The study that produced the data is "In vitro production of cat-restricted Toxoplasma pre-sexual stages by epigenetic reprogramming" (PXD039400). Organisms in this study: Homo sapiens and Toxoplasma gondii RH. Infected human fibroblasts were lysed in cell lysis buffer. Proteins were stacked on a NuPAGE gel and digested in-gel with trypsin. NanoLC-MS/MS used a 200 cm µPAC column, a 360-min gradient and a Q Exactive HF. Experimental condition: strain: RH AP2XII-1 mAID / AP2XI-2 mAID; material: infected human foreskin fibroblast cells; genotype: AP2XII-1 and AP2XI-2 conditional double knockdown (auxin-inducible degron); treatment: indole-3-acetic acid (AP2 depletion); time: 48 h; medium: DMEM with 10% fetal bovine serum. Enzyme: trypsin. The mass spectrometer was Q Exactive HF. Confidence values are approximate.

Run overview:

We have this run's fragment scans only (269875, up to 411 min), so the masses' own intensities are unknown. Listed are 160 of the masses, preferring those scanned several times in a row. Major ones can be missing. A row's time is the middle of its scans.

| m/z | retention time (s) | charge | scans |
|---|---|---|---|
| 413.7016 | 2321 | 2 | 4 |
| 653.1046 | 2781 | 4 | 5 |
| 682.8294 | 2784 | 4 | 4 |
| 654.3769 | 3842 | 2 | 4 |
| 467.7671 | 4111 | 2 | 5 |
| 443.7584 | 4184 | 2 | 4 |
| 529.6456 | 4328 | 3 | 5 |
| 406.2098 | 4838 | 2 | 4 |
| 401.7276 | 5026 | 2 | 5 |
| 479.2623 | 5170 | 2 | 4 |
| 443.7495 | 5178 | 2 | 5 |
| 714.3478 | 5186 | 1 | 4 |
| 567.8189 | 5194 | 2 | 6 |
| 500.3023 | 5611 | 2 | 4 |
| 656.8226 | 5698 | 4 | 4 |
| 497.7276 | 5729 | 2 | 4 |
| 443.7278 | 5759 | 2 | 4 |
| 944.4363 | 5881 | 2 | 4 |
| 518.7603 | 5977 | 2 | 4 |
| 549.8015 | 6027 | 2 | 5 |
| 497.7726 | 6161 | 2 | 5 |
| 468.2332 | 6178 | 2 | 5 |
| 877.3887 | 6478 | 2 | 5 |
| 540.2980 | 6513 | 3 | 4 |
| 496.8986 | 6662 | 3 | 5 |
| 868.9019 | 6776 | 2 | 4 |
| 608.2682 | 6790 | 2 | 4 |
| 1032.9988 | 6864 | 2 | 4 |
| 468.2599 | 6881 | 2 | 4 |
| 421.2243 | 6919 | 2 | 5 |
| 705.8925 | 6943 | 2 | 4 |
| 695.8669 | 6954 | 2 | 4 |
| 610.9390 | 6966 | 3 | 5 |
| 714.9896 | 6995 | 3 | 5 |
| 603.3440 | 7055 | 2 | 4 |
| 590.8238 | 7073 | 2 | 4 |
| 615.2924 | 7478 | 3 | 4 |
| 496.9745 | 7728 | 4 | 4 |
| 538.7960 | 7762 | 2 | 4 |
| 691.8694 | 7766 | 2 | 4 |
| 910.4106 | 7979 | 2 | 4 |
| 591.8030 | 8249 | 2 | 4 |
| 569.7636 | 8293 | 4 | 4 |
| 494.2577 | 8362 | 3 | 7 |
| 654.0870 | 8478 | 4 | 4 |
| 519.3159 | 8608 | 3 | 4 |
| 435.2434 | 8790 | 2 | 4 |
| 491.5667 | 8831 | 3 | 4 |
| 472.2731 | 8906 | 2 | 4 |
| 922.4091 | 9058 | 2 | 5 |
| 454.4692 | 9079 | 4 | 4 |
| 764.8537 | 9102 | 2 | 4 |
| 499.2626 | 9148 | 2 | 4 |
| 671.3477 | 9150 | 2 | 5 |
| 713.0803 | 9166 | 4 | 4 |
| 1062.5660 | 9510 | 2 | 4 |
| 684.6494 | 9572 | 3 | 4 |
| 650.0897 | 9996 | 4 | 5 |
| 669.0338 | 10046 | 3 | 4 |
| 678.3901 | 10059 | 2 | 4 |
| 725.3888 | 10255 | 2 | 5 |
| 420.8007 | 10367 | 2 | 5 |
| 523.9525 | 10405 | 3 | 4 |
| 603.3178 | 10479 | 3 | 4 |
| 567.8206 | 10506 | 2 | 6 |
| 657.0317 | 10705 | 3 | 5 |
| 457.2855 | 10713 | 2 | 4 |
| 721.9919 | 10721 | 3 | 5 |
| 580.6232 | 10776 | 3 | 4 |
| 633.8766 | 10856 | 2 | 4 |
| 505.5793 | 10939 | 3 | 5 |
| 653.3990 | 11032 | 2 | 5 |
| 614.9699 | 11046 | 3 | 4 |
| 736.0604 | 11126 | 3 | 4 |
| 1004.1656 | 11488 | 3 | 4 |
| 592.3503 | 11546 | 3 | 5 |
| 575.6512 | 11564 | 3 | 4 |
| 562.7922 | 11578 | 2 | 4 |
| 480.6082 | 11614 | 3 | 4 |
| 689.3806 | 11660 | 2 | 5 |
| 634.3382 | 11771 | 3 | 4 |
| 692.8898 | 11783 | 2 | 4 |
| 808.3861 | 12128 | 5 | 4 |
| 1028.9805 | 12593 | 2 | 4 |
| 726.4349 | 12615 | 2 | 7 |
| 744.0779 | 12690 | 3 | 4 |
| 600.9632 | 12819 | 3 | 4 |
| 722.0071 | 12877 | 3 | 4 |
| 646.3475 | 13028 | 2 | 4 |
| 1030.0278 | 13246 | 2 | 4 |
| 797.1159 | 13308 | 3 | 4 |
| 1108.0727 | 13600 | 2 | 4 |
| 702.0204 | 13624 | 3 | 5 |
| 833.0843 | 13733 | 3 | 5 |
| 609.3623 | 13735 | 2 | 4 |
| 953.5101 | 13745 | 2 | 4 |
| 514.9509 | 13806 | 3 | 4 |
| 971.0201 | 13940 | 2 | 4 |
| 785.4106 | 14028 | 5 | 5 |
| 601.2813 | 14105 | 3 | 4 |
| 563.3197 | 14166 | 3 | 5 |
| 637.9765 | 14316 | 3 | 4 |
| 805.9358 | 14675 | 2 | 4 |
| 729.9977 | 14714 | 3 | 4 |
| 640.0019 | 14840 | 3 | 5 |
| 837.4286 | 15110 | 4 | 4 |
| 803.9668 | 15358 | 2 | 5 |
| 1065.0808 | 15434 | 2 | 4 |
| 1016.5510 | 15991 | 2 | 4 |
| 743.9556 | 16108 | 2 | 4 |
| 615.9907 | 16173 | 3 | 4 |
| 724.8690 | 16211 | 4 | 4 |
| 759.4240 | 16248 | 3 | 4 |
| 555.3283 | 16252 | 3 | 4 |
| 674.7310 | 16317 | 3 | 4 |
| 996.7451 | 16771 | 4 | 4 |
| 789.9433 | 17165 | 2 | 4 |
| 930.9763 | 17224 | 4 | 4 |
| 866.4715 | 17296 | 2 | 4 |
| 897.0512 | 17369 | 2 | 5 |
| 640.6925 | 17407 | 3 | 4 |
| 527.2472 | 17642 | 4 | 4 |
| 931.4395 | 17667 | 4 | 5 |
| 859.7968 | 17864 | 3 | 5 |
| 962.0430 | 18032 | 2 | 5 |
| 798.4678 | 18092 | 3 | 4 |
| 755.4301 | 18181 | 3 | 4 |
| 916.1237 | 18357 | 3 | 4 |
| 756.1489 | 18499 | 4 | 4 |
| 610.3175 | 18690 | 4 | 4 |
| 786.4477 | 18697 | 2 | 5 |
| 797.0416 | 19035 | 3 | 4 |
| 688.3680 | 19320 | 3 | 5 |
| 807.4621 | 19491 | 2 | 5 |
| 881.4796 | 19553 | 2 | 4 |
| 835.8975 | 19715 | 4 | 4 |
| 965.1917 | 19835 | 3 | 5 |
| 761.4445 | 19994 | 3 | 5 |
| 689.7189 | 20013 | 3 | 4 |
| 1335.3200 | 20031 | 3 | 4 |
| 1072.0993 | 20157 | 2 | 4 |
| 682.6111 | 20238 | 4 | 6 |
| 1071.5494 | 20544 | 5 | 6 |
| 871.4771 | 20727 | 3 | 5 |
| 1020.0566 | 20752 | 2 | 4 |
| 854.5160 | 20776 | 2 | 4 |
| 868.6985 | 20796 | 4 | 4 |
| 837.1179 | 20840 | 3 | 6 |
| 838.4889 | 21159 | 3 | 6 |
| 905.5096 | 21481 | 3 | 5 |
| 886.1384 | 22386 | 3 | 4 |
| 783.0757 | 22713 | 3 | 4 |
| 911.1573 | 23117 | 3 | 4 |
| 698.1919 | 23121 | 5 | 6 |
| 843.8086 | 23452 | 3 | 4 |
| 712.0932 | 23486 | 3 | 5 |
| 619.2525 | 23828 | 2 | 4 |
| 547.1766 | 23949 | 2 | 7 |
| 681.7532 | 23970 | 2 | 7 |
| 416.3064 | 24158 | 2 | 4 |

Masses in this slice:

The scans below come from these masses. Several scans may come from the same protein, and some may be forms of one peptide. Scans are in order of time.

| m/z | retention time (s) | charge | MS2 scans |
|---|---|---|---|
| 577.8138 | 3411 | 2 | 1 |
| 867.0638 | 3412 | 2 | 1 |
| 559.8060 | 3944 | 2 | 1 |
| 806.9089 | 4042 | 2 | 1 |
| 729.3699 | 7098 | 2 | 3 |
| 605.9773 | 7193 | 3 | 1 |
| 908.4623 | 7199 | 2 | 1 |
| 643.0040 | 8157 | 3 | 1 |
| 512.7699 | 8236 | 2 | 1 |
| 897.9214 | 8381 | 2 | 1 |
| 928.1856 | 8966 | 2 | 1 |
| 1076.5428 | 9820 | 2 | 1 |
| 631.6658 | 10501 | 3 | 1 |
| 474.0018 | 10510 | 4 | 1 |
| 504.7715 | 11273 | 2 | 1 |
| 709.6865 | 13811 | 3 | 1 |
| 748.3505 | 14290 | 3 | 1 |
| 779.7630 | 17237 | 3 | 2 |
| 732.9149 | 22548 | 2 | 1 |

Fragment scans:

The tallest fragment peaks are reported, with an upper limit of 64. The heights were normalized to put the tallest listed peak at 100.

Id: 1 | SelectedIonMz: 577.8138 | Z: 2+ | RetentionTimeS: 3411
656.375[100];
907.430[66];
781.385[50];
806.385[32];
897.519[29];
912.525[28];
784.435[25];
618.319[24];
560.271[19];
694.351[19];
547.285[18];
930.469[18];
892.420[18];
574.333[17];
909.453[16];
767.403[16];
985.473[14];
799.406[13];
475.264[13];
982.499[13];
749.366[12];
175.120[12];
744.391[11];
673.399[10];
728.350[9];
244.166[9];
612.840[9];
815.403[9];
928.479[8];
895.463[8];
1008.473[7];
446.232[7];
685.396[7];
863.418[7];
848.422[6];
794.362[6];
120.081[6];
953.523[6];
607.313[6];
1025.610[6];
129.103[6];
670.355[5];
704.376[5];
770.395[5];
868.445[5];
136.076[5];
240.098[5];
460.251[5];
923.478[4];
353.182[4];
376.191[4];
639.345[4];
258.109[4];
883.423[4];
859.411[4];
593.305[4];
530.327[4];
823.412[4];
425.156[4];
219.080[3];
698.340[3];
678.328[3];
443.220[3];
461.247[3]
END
What each peak is: y6 = 656.38, y8 = 897.52, y7 = 784.44, y7-NH3 = 767.40, y1 = 175.12, y4 = 446.23, b2-H2O = 240.10, b3-H2O = 353.18, y6-NH3 = 639.35, b2 = 258.11
Best candidate: EQLQPLAEAR (99%)
Protein: ER membrane protein complex subunit 3 (BN1205_025410, B9PHI9, Toxoplasma gondii)
Likely interfering peptide: FTTGMAGVTDR [z=2] - y5 = 547.29, y6 = 618.32, y7 = 749.37, y8 = 806.39, y9 = 907.43

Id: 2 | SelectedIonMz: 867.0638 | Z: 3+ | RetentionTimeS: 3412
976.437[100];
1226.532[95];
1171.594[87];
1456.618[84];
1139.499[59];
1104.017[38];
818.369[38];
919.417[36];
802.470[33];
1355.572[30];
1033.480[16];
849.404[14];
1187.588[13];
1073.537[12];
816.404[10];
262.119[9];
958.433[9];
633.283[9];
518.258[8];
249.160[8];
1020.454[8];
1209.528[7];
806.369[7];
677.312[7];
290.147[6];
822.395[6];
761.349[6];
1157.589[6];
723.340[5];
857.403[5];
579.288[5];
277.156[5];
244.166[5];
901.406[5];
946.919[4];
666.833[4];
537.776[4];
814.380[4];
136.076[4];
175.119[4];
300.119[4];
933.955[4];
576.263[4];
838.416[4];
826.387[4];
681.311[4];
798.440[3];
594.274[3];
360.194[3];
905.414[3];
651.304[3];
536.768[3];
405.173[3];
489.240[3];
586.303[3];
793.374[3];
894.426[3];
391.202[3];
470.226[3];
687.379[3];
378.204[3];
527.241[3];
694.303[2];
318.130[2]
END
What each peak is: y24²⁺ = 1226.53, y22²⁺ = 1104.02, y13 = 1187.59, y11 = 1073.54, y8 = 816.40, b2 = 262.12, y2 = 244.17, int(PEDK) = 470.23, y7 = 687.38
Best candidate: FNMPEDKPNHSDGGTGVEASVDAPK (90%)
Protein: Transmembrane protein (TGRH88_060230, A0A7J6JTE7, Toxoplasma gondii)
Likely interfering peptide: YLTESYGTGQDIDDR [z=2] - y1 = 175.12, b2 = 277.16, y2 = 290.15, b3 = 378.20, y3 = 405.17, y4 = 518.26, b5 = 594.27, y5 = 633.28, y7 = 818.37, y8 = 919.42, y9 = 976.44, y10 = 1139.50, y12 = 1355.57, y13 = 1456.62

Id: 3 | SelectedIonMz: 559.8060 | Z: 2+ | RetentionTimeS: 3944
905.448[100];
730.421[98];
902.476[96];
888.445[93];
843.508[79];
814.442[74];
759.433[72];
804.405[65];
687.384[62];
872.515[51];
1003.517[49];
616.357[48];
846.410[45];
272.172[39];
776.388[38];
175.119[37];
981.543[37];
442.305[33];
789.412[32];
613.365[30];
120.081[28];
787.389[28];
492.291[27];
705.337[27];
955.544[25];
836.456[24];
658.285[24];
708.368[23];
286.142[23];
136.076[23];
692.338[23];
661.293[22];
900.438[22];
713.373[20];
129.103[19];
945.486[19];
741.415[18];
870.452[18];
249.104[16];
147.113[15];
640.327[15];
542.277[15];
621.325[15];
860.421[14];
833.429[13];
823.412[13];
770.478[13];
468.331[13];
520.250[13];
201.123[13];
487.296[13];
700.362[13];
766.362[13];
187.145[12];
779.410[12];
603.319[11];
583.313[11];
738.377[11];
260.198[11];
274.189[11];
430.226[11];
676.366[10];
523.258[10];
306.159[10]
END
What each peak is: y6 = 730.42, y7 = 843.51, y1 = 175.12
Best candidate: M(ox)QINSLLQR (70%)
Protein: ER membrane protein complex subunit 3 (BN1205_025410, B9PHI9, Toxoplasma gondii), if the peptide is right

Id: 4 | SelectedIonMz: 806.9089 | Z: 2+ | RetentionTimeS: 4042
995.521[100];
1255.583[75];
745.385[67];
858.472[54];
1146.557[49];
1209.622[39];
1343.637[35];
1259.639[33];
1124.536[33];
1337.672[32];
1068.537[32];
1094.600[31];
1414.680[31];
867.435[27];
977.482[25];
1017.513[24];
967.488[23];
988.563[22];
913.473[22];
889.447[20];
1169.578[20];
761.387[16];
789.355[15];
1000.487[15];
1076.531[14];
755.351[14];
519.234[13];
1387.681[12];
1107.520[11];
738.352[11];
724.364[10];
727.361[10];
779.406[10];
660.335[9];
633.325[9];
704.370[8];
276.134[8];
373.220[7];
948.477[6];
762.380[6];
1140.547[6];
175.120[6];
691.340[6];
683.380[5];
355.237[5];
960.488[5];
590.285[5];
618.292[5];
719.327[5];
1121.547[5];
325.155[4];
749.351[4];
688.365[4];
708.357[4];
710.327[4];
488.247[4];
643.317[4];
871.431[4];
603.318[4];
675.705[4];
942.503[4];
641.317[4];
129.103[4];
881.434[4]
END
What each peak is: y9 = 995.52, y7 = 745.39, y8 = 858.47, y11 = 1209.62, y12 = 1337.67, y10 = 1094.60, b6 = 755.35, y13-H2O²⁺ = 724.36, y12-H2O²⁺ = 660.34, b2 = 276.13, y3 = 373.22, b5 = 618.29, y6 = 688.37, y4 = 488.25
Best candidate: FQQDVHLGSLDRPT (99%)
Protein: ER membrane protein complex subunit 3 (BN1205_025410, B9PHI9, Toxoplasma gondii)
Likely interfering peptide: LLQLEQQQNSGLSR [z=2] - y1 = 175.12, b3 = 355.24, y7 = 761.39, y8 = 889.45, y9 = 1017.51, y10 = 1146.56, y11 = 1259.64

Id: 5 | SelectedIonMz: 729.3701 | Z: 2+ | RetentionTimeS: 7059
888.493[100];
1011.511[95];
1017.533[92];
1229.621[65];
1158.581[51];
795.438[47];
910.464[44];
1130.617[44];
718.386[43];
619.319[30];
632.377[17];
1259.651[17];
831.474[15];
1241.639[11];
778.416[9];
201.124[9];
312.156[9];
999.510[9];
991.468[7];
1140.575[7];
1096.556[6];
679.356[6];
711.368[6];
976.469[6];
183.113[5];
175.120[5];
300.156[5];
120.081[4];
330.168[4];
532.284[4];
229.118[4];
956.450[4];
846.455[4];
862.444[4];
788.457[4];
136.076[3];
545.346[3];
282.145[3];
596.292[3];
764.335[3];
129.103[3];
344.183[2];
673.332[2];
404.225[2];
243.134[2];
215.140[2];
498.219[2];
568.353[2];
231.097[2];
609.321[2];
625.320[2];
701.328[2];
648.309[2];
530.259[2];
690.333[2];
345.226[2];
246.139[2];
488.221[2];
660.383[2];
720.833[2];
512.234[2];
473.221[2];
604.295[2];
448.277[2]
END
What each peak is: y9 = 1011.51, y11 = 1229.62, y10 = 1158.58, y7 = 795.44, y8 = 910.46, y6 = 632.38, y7-NH3 = 778.42, a2 = 201.12, y10-H2O = 1140.58, y1 = 175.12, b3 = 300.16, Imm-F = 120.08, b2 = 229.12, Imm-Y = 136.08, y5 = 545.35, b3-H2O = 282.15, b5-H2O = 530.26, y3 = 345.23
Best candidate: EVAFTDYSSIAVR (99%)
Protein: Transmembrane protein (TGRH88_060230, A0A7J6JTE7, Toxoplasma gondii)

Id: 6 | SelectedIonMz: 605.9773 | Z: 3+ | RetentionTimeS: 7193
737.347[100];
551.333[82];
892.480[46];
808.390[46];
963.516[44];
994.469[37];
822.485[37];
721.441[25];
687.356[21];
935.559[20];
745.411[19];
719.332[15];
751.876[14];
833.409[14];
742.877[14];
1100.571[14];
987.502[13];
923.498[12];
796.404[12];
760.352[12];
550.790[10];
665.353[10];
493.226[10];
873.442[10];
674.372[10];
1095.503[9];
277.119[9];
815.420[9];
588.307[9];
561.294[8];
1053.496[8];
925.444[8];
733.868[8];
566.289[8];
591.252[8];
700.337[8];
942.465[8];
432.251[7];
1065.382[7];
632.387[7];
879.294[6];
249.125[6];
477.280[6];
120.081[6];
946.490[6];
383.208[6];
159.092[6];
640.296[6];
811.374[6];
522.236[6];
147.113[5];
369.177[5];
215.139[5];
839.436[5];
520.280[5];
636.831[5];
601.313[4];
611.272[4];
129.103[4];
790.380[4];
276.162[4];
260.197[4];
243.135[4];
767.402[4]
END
What each peak is: y8 = 892.48, y9 = 963.52, y13²⁺ = 687.36, y7 = 745.41, y14²⁺ = 751.88, y14-H2O²⁺ = 742.88, y10 = 1100.57, y10²⁺ = 550.79, y6 = 674.37, y5 = 561.29, b10-H2O = 1053.50, y4 = 432.25, Imm-F = 120.08, y9-NH3 = 946.49, y1 = 147.11, y12²⁺ = 636.83, y11²⁺ = 601.31, y1-H2O = 129.10
Best candidate: EALETATHAFALEGVEK (99%)
Protein: ER membrane protein complex subunit 3 (BN1205_025410, B9PHI9, Toxoplasma gondii)
Likely interfering peptide: ITWAPFGSSDK [z=2] - b2 = 215.14, y5 = 493.23, y6 = 640.30, y7 = 737.35, y9 = 994.47, y10 = 1095.50

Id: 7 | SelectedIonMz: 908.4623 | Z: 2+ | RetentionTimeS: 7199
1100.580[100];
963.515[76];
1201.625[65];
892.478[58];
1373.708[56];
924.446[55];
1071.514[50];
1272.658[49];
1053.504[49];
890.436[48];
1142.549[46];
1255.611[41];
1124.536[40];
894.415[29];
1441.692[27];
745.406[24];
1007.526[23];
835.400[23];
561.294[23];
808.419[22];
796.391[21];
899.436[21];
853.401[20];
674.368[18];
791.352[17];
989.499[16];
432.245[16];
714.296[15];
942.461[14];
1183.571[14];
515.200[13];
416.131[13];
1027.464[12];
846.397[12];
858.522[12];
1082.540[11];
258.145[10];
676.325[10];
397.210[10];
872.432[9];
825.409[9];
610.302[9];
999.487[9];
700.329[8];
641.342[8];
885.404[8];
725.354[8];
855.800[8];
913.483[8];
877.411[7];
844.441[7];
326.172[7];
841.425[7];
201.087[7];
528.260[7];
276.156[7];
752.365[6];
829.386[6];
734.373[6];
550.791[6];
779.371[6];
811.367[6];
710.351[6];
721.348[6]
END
The same neutral mass as scan 6, at another charge and at about the same time. Recurring here: scan 6's y4, y5, y6, y7, y8, y9, y10 and y10²⁺.
What each peak is: y10 = 1100.58, y9 = 963.52, y11 = 1201.63, y8 = 892.48, y13 = 1373.71, b9 = 924.45, b10 = 1071.51, y12 = 1272.66, b10-H2O = 1053.50, b11 = 1142.55, b11-H2O = 1124.54, b14 = 1441.69, y7 = 745.41, b16²⁺ = 835.40, y5 = 561.29, y15²⁺ = 808.42, b8 = 853.40, y6 = 674.37, y4 = 432.25, y2-H2O = 258.15, a8 = 825.41, b2 = 201.09, y2 = 276.16, y10²⁺ = 550.79, b14²⁺ = 721.35
Best candidate: EALETATHAFALEGVEK (99%)
Protein: ER membrane protein complex subunit 3 (BN1205_025410, B9PHI9, Toxoplasma gondii)

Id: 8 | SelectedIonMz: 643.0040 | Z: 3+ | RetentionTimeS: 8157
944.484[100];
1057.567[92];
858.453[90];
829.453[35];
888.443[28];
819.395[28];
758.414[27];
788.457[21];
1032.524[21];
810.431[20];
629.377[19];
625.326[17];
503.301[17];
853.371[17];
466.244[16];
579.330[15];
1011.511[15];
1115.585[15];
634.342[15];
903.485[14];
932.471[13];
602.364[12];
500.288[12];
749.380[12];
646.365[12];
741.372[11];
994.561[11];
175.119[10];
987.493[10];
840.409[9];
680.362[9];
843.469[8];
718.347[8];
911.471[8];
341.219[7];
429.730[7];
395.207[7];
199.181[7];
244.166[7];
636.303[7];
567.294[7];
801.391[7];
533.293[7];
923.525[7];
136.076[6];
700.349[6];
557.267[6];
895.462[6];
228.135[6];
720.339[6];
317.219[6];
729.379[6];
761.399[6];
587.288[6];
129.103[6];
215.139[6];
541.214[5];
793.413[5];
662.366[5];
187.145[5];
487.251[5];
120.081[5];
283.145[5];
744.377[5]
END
What each peak is: y7 = 788.46, y9 = 1032.52, y4 = 503.30, b5 = 466.24, b6 = 579.33, y8 = 903.49, y5 = 602.36, b8-H2O = 749.38, b7 = 680.36, b4 = 395.21, b9 = 895.46, y3 = 317.22, y1-H2O = 129.10, b7-H2O = 662.37
Best candidate: GSHLAITSQEDSVVWLGK (99%)
Protein: Transmembrane protein (TGRH88_060230, A0A7J6JTE7, Toxoplasma gondii)
Likely interfering peptide: LLLDAEGVQLGR [z=2] - y1 = 175.12, y7 = 758.41, y8 = 829.45, y9 = 944.48, y10 = 1057.57

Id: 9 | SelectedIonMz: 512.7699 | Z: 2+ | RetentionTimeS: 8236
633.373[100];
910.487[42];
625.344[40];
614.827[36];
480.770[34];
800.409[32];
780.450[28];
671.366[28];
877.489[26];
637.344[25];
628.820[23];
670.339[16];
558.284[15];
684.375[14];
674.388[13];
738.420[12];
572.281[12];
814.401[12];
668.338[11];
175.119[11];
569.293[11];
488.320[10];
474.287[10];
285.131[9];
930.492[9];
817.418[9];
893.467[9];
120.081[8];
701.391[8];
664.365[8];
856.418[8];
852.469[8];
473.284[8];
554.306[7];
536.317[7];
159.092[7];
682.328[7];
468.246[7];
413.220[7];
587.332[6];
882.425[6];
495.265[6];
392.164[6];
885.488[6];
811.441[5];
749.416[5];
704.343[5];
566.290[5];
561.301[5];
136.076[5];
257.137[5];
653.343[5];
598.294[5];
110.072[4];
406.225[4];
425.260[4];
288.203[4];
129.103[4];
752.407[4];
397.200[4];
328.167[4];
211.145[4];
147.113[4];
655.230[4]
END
What each peak is: y5 = 633.37, parent-CH4SO²⁺ = 480.77, y6 = 780.45, y7 = 877.49, y1 = 175.12, Imm-F = 120.08, y4 = 536.32, b3 = 392.16, b3-CH4SO = 328.17
Best candidate: M(ox)PFPLTFR (99%)
Protein: ER membrane protein complex subunit 3 (BN1205_025410, B9PHI9, Toxoplasma gondii)

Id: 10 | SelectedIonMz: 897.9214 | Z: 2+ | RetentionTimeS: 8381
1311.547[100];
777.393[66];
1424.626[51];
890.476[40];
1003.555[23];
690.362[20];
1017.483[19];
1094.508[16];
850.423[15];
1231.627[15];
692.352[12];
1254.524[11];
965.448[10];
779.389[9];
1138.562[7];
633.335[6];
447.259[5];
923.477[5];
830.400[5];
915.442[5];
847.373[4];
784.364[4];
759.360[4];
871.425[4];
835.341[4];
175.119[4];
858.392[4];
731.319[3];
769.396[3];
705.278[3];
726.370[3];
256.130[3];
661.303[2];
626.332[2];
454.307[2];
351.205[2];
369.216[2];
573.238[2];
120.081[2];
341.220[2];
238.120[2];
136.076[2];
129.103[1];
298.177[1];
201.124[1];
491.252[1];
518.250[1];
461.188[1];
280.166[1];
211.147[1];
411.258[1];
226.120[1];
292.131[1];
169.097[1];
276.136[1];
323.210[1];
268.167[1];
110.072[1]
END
What each peak is: y12 = 1311.55, y13 = 1424.63, y10 = 1094.51, y8 = 850.42, y6 = 692.35, y11 = 1254.52, y9 = 965.45, y7 = 779.39, y1 = 175.12, b3 = 256.13, b4-H2O = 351.21, b4 = 369.22, Imm-F = 120.08, a4 = 341.22, b3-H2O = 238.12, int(PSI) = 298.18, int(SI) = 201.12, int(PSI-H2O) = 280.17, int(PSIL) = 411.26, b2 = 169.10
Best candidate: APSILGC(cam)EDASPAFMAR selected as M+2 (99%)
Protein: Transmembrane protein (TGRH88_060230, A0A7J6JTE7, Toxoplasma gondii)

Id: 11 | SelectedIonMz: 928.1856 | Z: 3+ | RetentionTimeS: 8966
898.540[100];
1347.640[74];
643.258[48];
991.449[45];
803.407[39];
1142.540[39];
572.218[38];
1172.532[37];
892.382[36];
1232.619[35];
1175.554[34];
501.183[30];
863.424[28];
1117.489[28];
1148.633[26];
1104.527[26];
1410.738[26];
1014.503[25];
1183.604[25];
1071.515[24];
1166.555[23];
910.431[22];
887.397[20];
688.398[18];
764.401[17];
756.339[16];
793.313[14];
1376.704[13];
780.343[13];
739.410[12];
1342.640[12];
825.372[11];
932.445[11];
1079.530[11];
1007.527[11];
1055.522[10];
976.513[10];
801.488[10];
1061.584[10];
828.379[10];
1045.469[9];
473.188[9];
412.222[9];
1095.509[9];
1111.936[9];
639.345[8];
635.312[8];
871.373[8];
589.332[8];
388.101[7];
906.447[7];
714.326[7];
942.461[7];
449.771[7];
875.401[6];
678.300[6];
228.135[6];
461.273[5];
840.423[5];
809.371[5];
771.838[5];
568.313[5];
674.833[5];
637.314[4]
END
What each peak is: none made
Best candidate: no peptide assigned

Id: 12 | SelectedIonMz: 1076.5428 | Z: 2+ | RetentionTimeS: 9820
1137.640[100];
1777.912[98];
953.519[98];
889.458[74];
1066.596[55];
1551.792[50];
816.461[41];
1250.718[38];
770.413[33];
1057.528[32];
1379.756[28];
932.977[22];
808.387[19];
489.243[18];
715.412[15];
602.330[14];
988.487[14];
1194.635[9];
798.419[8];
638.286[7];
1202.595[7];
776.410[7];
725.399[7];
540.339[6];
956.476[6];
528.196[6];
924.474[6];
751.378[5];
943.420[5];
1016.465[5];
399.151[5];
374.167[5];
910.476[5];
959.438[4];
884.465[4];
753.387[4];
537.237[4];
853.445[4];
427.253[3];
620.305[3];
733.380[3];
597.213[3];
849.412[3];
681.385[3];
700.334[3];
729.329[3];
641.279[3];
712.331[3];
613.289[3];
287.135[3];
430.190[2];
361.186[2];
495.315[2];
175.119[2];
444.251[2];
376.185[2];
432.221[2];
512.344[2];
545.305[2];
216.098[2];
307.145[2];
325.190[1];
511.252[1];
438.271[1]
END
What each peak is: none made
Best candidate: no reliable match
A peptide near this m/z would explain some peaks: SAQSPEGDEIALHTLLGAGER [z=2] - y1 = 175.12, b3 = 287.14, b4 = 374.17, y4 = 432.22, y5 = 489.24, y6 = 602.33, y7 = 715.41, y8 = 816.46, y9 = 953.52, y10 = 1066.60, y11 = 1137.64, y12 = 1250.72, y13 = 1379.76, y17 = 1777.91

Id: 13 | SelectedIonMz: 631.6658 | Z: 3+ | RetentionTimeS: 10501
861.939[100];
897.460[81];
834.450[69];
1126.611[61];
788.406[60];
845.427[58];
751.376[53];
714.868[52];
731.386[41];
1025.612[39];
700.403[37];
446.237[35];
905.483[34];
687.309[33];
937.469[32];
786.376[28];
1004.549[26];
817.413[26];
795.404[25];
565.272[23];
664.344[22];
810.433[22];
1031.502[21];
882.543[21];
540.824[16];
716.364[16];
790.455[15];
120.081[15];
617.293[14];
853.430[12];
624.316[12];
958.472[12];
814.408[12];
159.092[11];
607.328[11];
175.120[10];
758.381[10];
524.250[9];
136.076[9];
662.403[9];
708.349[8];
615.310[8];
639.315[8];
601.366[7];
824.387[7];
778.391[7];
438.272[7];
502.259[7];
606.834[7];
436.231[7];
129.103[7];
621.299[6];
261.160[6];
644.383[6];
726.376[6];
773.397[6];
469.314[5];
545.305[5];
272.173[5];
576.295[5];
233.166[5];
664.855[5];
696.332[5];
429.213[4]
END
What each peak is: y15²⁺ = 861.94, y16²⁺ = 897.46, y14²⁺ = 788.41, y13²⁺ = 714.87, y12²⁺ = 664.34, y8 = 790.46, Imm-F = 120.08, y15-NH3²⁺ = 853.43, y1 = 175.12, y6 = 662.40, y11²⁺ = 606.83
Best candidate: VAFFTDREHGAFGGLLR (99%)
Protein: ER membrane protein complex subunit 3 (BN1205_025410, B9PHI9, Toxoplasma gondii)

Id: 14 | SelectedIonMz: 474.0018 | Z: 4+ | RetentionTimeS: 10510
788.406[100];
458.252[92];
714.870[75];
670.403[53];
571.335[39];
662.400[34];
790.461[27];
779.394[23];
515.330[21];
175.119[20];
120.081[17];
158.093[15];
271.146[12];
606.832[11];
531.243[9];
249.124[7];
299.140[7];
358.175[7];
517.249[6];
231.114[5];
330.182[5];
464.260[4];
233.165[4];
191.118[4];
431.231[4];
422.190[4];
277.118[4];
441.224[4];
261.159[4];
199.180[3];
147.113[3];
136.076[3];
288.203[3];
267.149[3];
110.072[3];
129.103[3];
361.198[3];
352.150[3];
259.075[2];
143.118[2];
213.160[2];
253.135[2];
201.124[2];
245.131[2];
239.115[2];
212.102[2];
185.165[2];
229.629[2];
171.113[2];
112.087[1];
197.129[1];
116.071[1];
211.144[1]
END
The same neutral mass as scan 13, at another charge and at about the same time. Shared peaks include scan 13's y1, y6, y8, y11²⁺, y13²⁺ and y14²⁺.
What each peak is: y14²⁺ = 788.41, y13²⁺ = 714.87, y6 = 662.40, y8 = 790.46, y14-H2O²⁺ = 779.39, y5 = 515.33, y1 = 175.12, Imm-F = 120.08, y1-NH3 = 158.09, y11²⁺ = 606.83, int(FT) = 249.12, int(FT-H2O) = 231.11, y9²⁺ = 464.26, y2 = 288.20, Imm-H = 110.07, a2 = 143.12, b2 = 171.11, Imm-R-NH3 = 112.09
Best candidate: VAFFTDREHGAFGGLLR (99%)
Protein: ER membrane protein complex subunit 3 (BN1205_025410, B9PHI9, Toxoplasma gondii)

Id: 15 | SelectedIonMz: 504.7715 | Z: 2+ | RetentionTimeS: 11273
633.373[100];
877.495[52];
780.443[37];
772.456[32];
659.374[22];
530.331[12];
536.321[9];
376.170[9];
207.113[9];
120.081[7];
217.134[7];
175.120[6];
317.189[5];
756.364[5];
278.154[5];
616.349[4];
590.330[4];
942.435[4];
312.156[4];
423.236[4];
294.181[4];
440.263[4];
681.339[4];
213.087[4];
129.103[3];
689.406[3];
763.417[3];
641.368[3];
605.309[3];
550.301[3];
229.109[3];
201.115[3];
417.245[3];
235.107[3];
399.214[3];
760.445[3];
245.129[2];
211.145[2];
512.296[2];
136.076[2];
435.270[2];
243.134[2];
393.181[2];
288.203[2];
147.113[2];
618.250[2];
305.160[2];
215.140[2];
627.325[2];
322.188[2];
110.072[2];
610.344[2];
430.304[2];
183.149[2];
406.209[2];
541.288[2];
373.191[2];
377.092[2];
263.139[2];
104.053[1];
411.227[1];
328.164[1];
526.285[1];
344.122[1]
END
Against scan 9, the neutral mass is about 16.00 Da lighter. Shared peaks include that scan's y1, y4, y5, y6 and y7. Shifted by that mass: scan 9's b3 to 376.17.
What each peak is: y5 = 633.37, y7 = 877.50, y6 = 780.44, y4 = 536.32, b3 = 376.17, Imm-F = 120.08, int(PF-CO) = 217.13, y1 = 175.12, y5²⁺ = 317.19, y5-NH3 = 616.35, y3 = 423.24, y6-NH3 = 763.42, int(PF) = 245.13, int(PL) = 211.15, y2-NH3 = 305.16, int(LT) = 215.14, y2 = 322.19, int(PL-CO) = 183.15, y3-NH3 = 406.21, Imm-M = 104.05
Best candidate: MPFPLTFR (99%)
Protein: ER membrane protein complex subunit 3 (BN1205_025410, B9PHI9, Toxoplasma gondii)
Likely interfering peptide: SFLEILER [z=2] - b2 = 235.11, y3 = 417.25, y4 = 530.33, y5 = 659.37, y6 = 772.46

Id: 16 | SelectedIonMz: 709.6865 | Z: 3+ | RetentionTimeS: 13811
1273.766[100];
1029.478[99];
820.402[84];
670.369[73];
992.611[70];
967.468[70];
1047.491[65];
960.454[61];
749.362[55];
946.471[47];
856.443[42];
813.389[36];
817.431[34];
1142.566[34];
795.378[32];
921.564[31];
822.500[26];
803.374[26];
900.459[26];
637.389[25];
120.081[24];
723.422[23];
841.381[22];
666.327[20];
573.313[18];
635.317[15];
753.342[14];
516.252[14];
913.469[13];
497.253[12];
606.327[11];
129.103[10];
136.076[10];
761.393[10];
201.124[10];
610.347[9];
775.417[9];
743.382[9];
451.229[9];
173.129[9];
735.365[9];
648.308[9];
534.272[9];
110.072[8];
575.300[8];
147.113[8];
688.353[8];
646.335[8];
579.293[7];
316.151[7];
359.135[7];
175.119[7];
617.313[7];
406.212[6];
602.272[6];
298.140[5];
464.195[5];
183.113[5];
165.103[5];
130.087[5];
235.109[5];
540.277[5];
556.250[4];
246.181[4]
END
What each peak is: b9-H2O = 1029.48, y8 = 820.40, y9 = 967.47, b9 = 1047.49, b8 = 960.45, y7 = 749.36, b7 = 813.39, b10-H2O = 1142.57, b7-H2O = 795.38, y8-NH3 = 803.37, Imm-F = 120.08, b6 = 666.33, y6 = 635.32, y1-H2O = 129.10, y2-NH3 = 201.12, b4 = 451.23, b6-H2O = 648.31, y5 = 534.27, Imm-H = 110.07, y1 = 147.11, b5 = 579.29, y6-H2O = 617.31, y4 = 406.21, y1-NH3 = 130.09, int(SF) = 235.11
Best candidate: LAHEQSFFSLFANTQGMAK (99%)
Protein: Transmembrane protein (TGRH88_060230, A0A7J6JTE7, Toxoplasma gondii)

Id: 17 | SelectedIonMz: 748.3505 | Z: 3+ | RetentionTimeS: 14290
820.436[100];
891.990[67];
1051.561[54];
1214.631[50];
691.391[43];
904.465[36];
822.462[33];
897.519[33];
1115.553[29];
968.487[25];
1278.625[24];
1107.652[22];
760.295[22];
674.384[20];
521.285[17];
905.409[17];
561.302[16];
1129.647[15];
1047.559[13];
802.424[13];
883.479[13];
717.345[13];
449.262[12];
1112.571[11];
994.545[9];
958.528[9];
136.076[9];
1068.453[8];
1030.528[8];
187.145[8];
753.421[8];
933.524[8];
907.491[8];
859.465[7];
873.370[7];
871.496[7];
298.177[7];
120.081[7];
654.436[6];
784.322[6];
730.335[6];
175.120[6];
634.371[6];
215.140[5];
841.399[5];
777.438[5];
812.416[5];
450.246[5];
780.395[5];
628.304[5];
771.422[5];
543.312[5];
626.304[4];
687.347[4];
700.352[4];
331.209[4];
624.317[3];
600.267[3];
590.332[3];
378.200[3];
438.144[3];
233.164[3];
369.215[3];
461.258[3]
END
What each peak is: y8 = 820.44, y7 = 691.39, b6 = 760.30, y5 = 521.29, y10 = 1047.56, y8-H2O = 802.42, Imm-Y = 136.08, y10-NH3 = 1030.53, y9 = 933.52, b7 = 873.37, Imm-F = 120.08, y1 = 175.12, y6 = 634.37, y4 = 450.25, int(YC(cam)N) = 438.14
Best candidate: DEQC(cam)NIIYC(cam)NIEGIAFAGR (99%)
Protein: Transmembrane protein (TGRH88_060230, A0A7J6JTE7, Toxoplasma gondii)
Likely interfering peptide: TLYFM(ox)FLTEGVR [z=2] - b2 = 215.14, y3 = 331.21, b3 = 378.20, y5 = 561.30, y6 = 674.38, y8 = 968.49, y9 = 1115.55, y10 = 1278.63

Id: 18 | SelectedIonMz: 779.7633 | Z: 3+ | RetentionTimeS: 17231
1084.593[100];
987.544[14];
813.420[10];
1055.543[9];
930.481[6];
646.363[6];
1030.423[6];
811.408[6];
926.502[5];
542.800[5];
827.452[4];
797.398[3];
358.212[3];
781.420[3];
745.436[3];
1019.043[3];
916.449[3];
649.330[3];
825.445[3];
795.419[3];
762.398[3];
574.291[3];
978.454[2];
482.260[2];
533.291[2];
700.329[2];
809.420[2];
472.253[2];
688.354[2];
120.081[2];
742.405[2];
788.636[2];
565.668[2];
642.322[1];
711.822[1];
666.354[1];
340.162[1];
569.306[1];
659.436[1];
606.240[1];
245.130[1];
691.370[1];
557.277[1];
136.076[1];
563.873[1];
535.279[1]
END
What each peak is: y10 = 1084.59, y9 = 987.54, b8 = 813.42, b10 = 1055.54, y5 = 646.36, b9 = 926.50, y10²⁺ = 542.80, b3 = 358.21, y6 = 745.44, y16-NH3²⁺ = 825.45, b8-H2O = 795.42, b5 = 574.29, int(PAALE) = 482.26, y4 = 533.29, int(LNFP) = 472.25, Imm-F = 120.08, int(PGGQ) = 340.16, b2 = 245.13
Best candidate: MLLTDPAALEVVPGGQVLNFPR (99%)
Protein: Transmembrane protein (TGRH88_060230, A0A7J6JTE7, Toxoplasma gondii)

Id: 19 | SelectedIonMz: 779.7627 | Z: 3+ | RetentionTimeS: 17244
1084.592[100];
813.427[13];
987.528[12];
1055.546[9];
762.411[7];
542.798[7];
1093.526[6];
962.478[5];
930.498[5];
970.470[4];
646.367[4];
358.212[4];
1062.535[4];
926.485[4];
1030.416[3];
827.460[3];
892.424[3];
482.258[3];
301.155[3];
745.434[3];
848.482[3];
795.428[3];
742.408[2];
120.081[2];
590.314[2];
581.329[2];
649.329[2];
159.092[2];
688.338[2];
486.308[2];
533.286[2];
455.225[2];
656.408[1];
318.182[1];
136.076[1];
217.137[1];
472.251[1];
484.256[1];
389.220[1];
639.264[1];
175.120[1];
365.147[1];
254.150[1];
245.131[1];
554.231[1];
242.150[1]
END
The same precursor as scan 18 and at about the same time. The peaks in common include scan 18's b9, b10, y4, y5, y6, y9, y10 and y10²⁺.
What each peak is: y10 = 1084.59, b8 = 813.43, y9 = 987.53, b10 = 1055.55, y10²⁺ = 542.80, y8 = 930.50, y5 = 646.37, b3 = 358.21, b9 = 926.49, int(PAALE) = 482.26, y6 = 745.43, Imm-F = 120.08, int(PAALEV) = 581.33, y4 = 533.29, a2 = 217.14, y1 = 175.12, int(VPG) = 254.15, b2 = 245.13
Best candidate: MLLTDPAALEVVPGGQVLNFPR (99%)
Protein: Transmembrane protein (TGRH88_060230, A0A7J6JTE7, Toxoplasma gondii)

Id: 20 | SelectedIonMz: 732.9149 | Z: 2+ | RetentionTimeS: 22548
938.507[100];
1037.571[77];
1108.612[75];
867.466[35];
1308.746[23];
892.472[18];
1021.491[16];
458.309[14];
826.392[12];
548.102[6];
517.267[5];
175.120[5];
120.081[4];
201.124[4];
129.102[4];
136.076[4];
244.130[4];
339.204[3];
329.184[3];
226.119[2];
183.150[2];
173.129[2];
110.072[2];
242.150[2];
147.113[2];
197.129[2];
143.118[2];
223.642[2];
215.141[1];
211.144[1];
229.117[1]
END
What each peak is: y8 = 938.51, y9 = 1037.57, y10 = 1108.61, y7 = 867.47, y12 = 1308.75, y4 = 458.31, y1 = 175.12, Imm-F = 120.08, int(SL) = 201.12, a2 = 129.10, b3 = 244.13, b4-H2O = 339.20, b3-H2O = 226.12, int(SL-CO) = 173.13, int(AVA) = 242.15, int(DL) = 229.12
Best candidate: GVSLAVAFFDLLGR (99%)
Protein: Transmembrane protein (TGRH88_060230, A0A7J6JTE7, Toxoplasma gondii)

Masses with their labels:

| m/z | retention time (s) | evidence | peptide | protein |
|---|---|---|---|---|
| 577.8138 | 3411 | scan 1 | EQLQPLAEAR | ER membrane protein complex subunit 3 (B9PHI9) |
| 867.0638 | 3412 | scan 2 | FNMPEDKPNHSDGGTGVEASVDAPK | Transmembrane protein (A0A7J6JTE7) |
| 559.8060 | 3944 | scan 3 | M(ox)QINSLLQR (uncertain) | ER membrane protein complex subunit 3 (B9PHI9), if the peptide is right |
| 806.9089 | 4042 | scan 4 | FQQDVHLGSLDRPT | ER membrane protein complex subunit 3 (B9PHI9) |
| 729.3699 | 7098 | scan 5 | EVAFTDYSSIAVR | Transmembrane protein (A0A7J6JTE7) |
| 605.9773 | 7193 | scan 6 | EALETATHAFALEGVEK | ER membrane protein complex subunit 3 (B9PHI9) |
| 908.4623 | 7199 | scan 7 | EALETATHAFALEGVEK | ER membrane protein complex subunit 3 (B9PHI9) |
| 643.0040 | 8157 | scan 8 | GSHLAITSQEDSVVWLGK | Transmembrane protein (A0A7J6JTE7) |
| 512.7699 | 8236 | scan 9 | M(ox)PFPLTFR | ER membrane protein complex subunit 3 (B9PHI9) |
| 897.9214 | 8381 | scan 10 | APSILGC(cam)EDASPAFMAR selected as M+2 | Transmembrane protein (A0A7J6JTE7) |
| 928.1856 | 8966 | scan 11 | unknown | - |
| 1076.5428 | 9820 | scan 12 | unknown | - |
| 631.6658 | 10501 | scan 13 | VAFFTDREHGAFGGLLR | ER membrane protein complex subunit 3 (B9PHI9) |
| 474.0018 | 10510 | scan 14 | VAFFTDREHGAFGGLLR | ER membrane protein complex subunit 3 (B9PHI9) |
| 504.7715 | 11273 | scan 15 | MPFPLTFR | ER membrane protein complex subunit 3 (B9PHI9) |
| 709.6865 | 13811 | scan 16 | LAHEQSFFSLFANTQGMAK | Transmembrane protein (A0A7J6JTE7) |
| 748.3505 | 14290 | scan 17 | DEQC(cam)NIIYC(cam)NIEGIAFAGR | Transmembrane protein (A0A7J6JTE7) |
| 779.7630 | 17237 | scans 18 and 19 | MLLTDPAALEVVPGGQVLNFPR | Transmembrane protein (A0A7J6JTE7) |
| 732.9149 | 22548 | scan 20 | GVSLAVAFFDLLGR | Transmembrane protein (A0A7J6JTE7) |

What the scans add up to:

- Scans 1, 4, 6, 7, 9, 13, 14 and 15: 5 peptides of ER membrane protein complex subunit 3 (BN1205_025410, B9PHI9, Toxoplasma gondii). These scans cover residues 76-92, 148-155, 203-212, 251-267 and 273-286 of its 286 residues. Scan 3 may belong here too.
- Scans 2, 5, 8, 10, 16, 17, 18, 19 and 20: 8 peptides of Transmembrane protein (TGRH88_060230, A0A7J6JTE7, Toxoplasma gondii). These scans cover residues 217-233, 250-263, 418-436 and 681-777 of its 812 residues.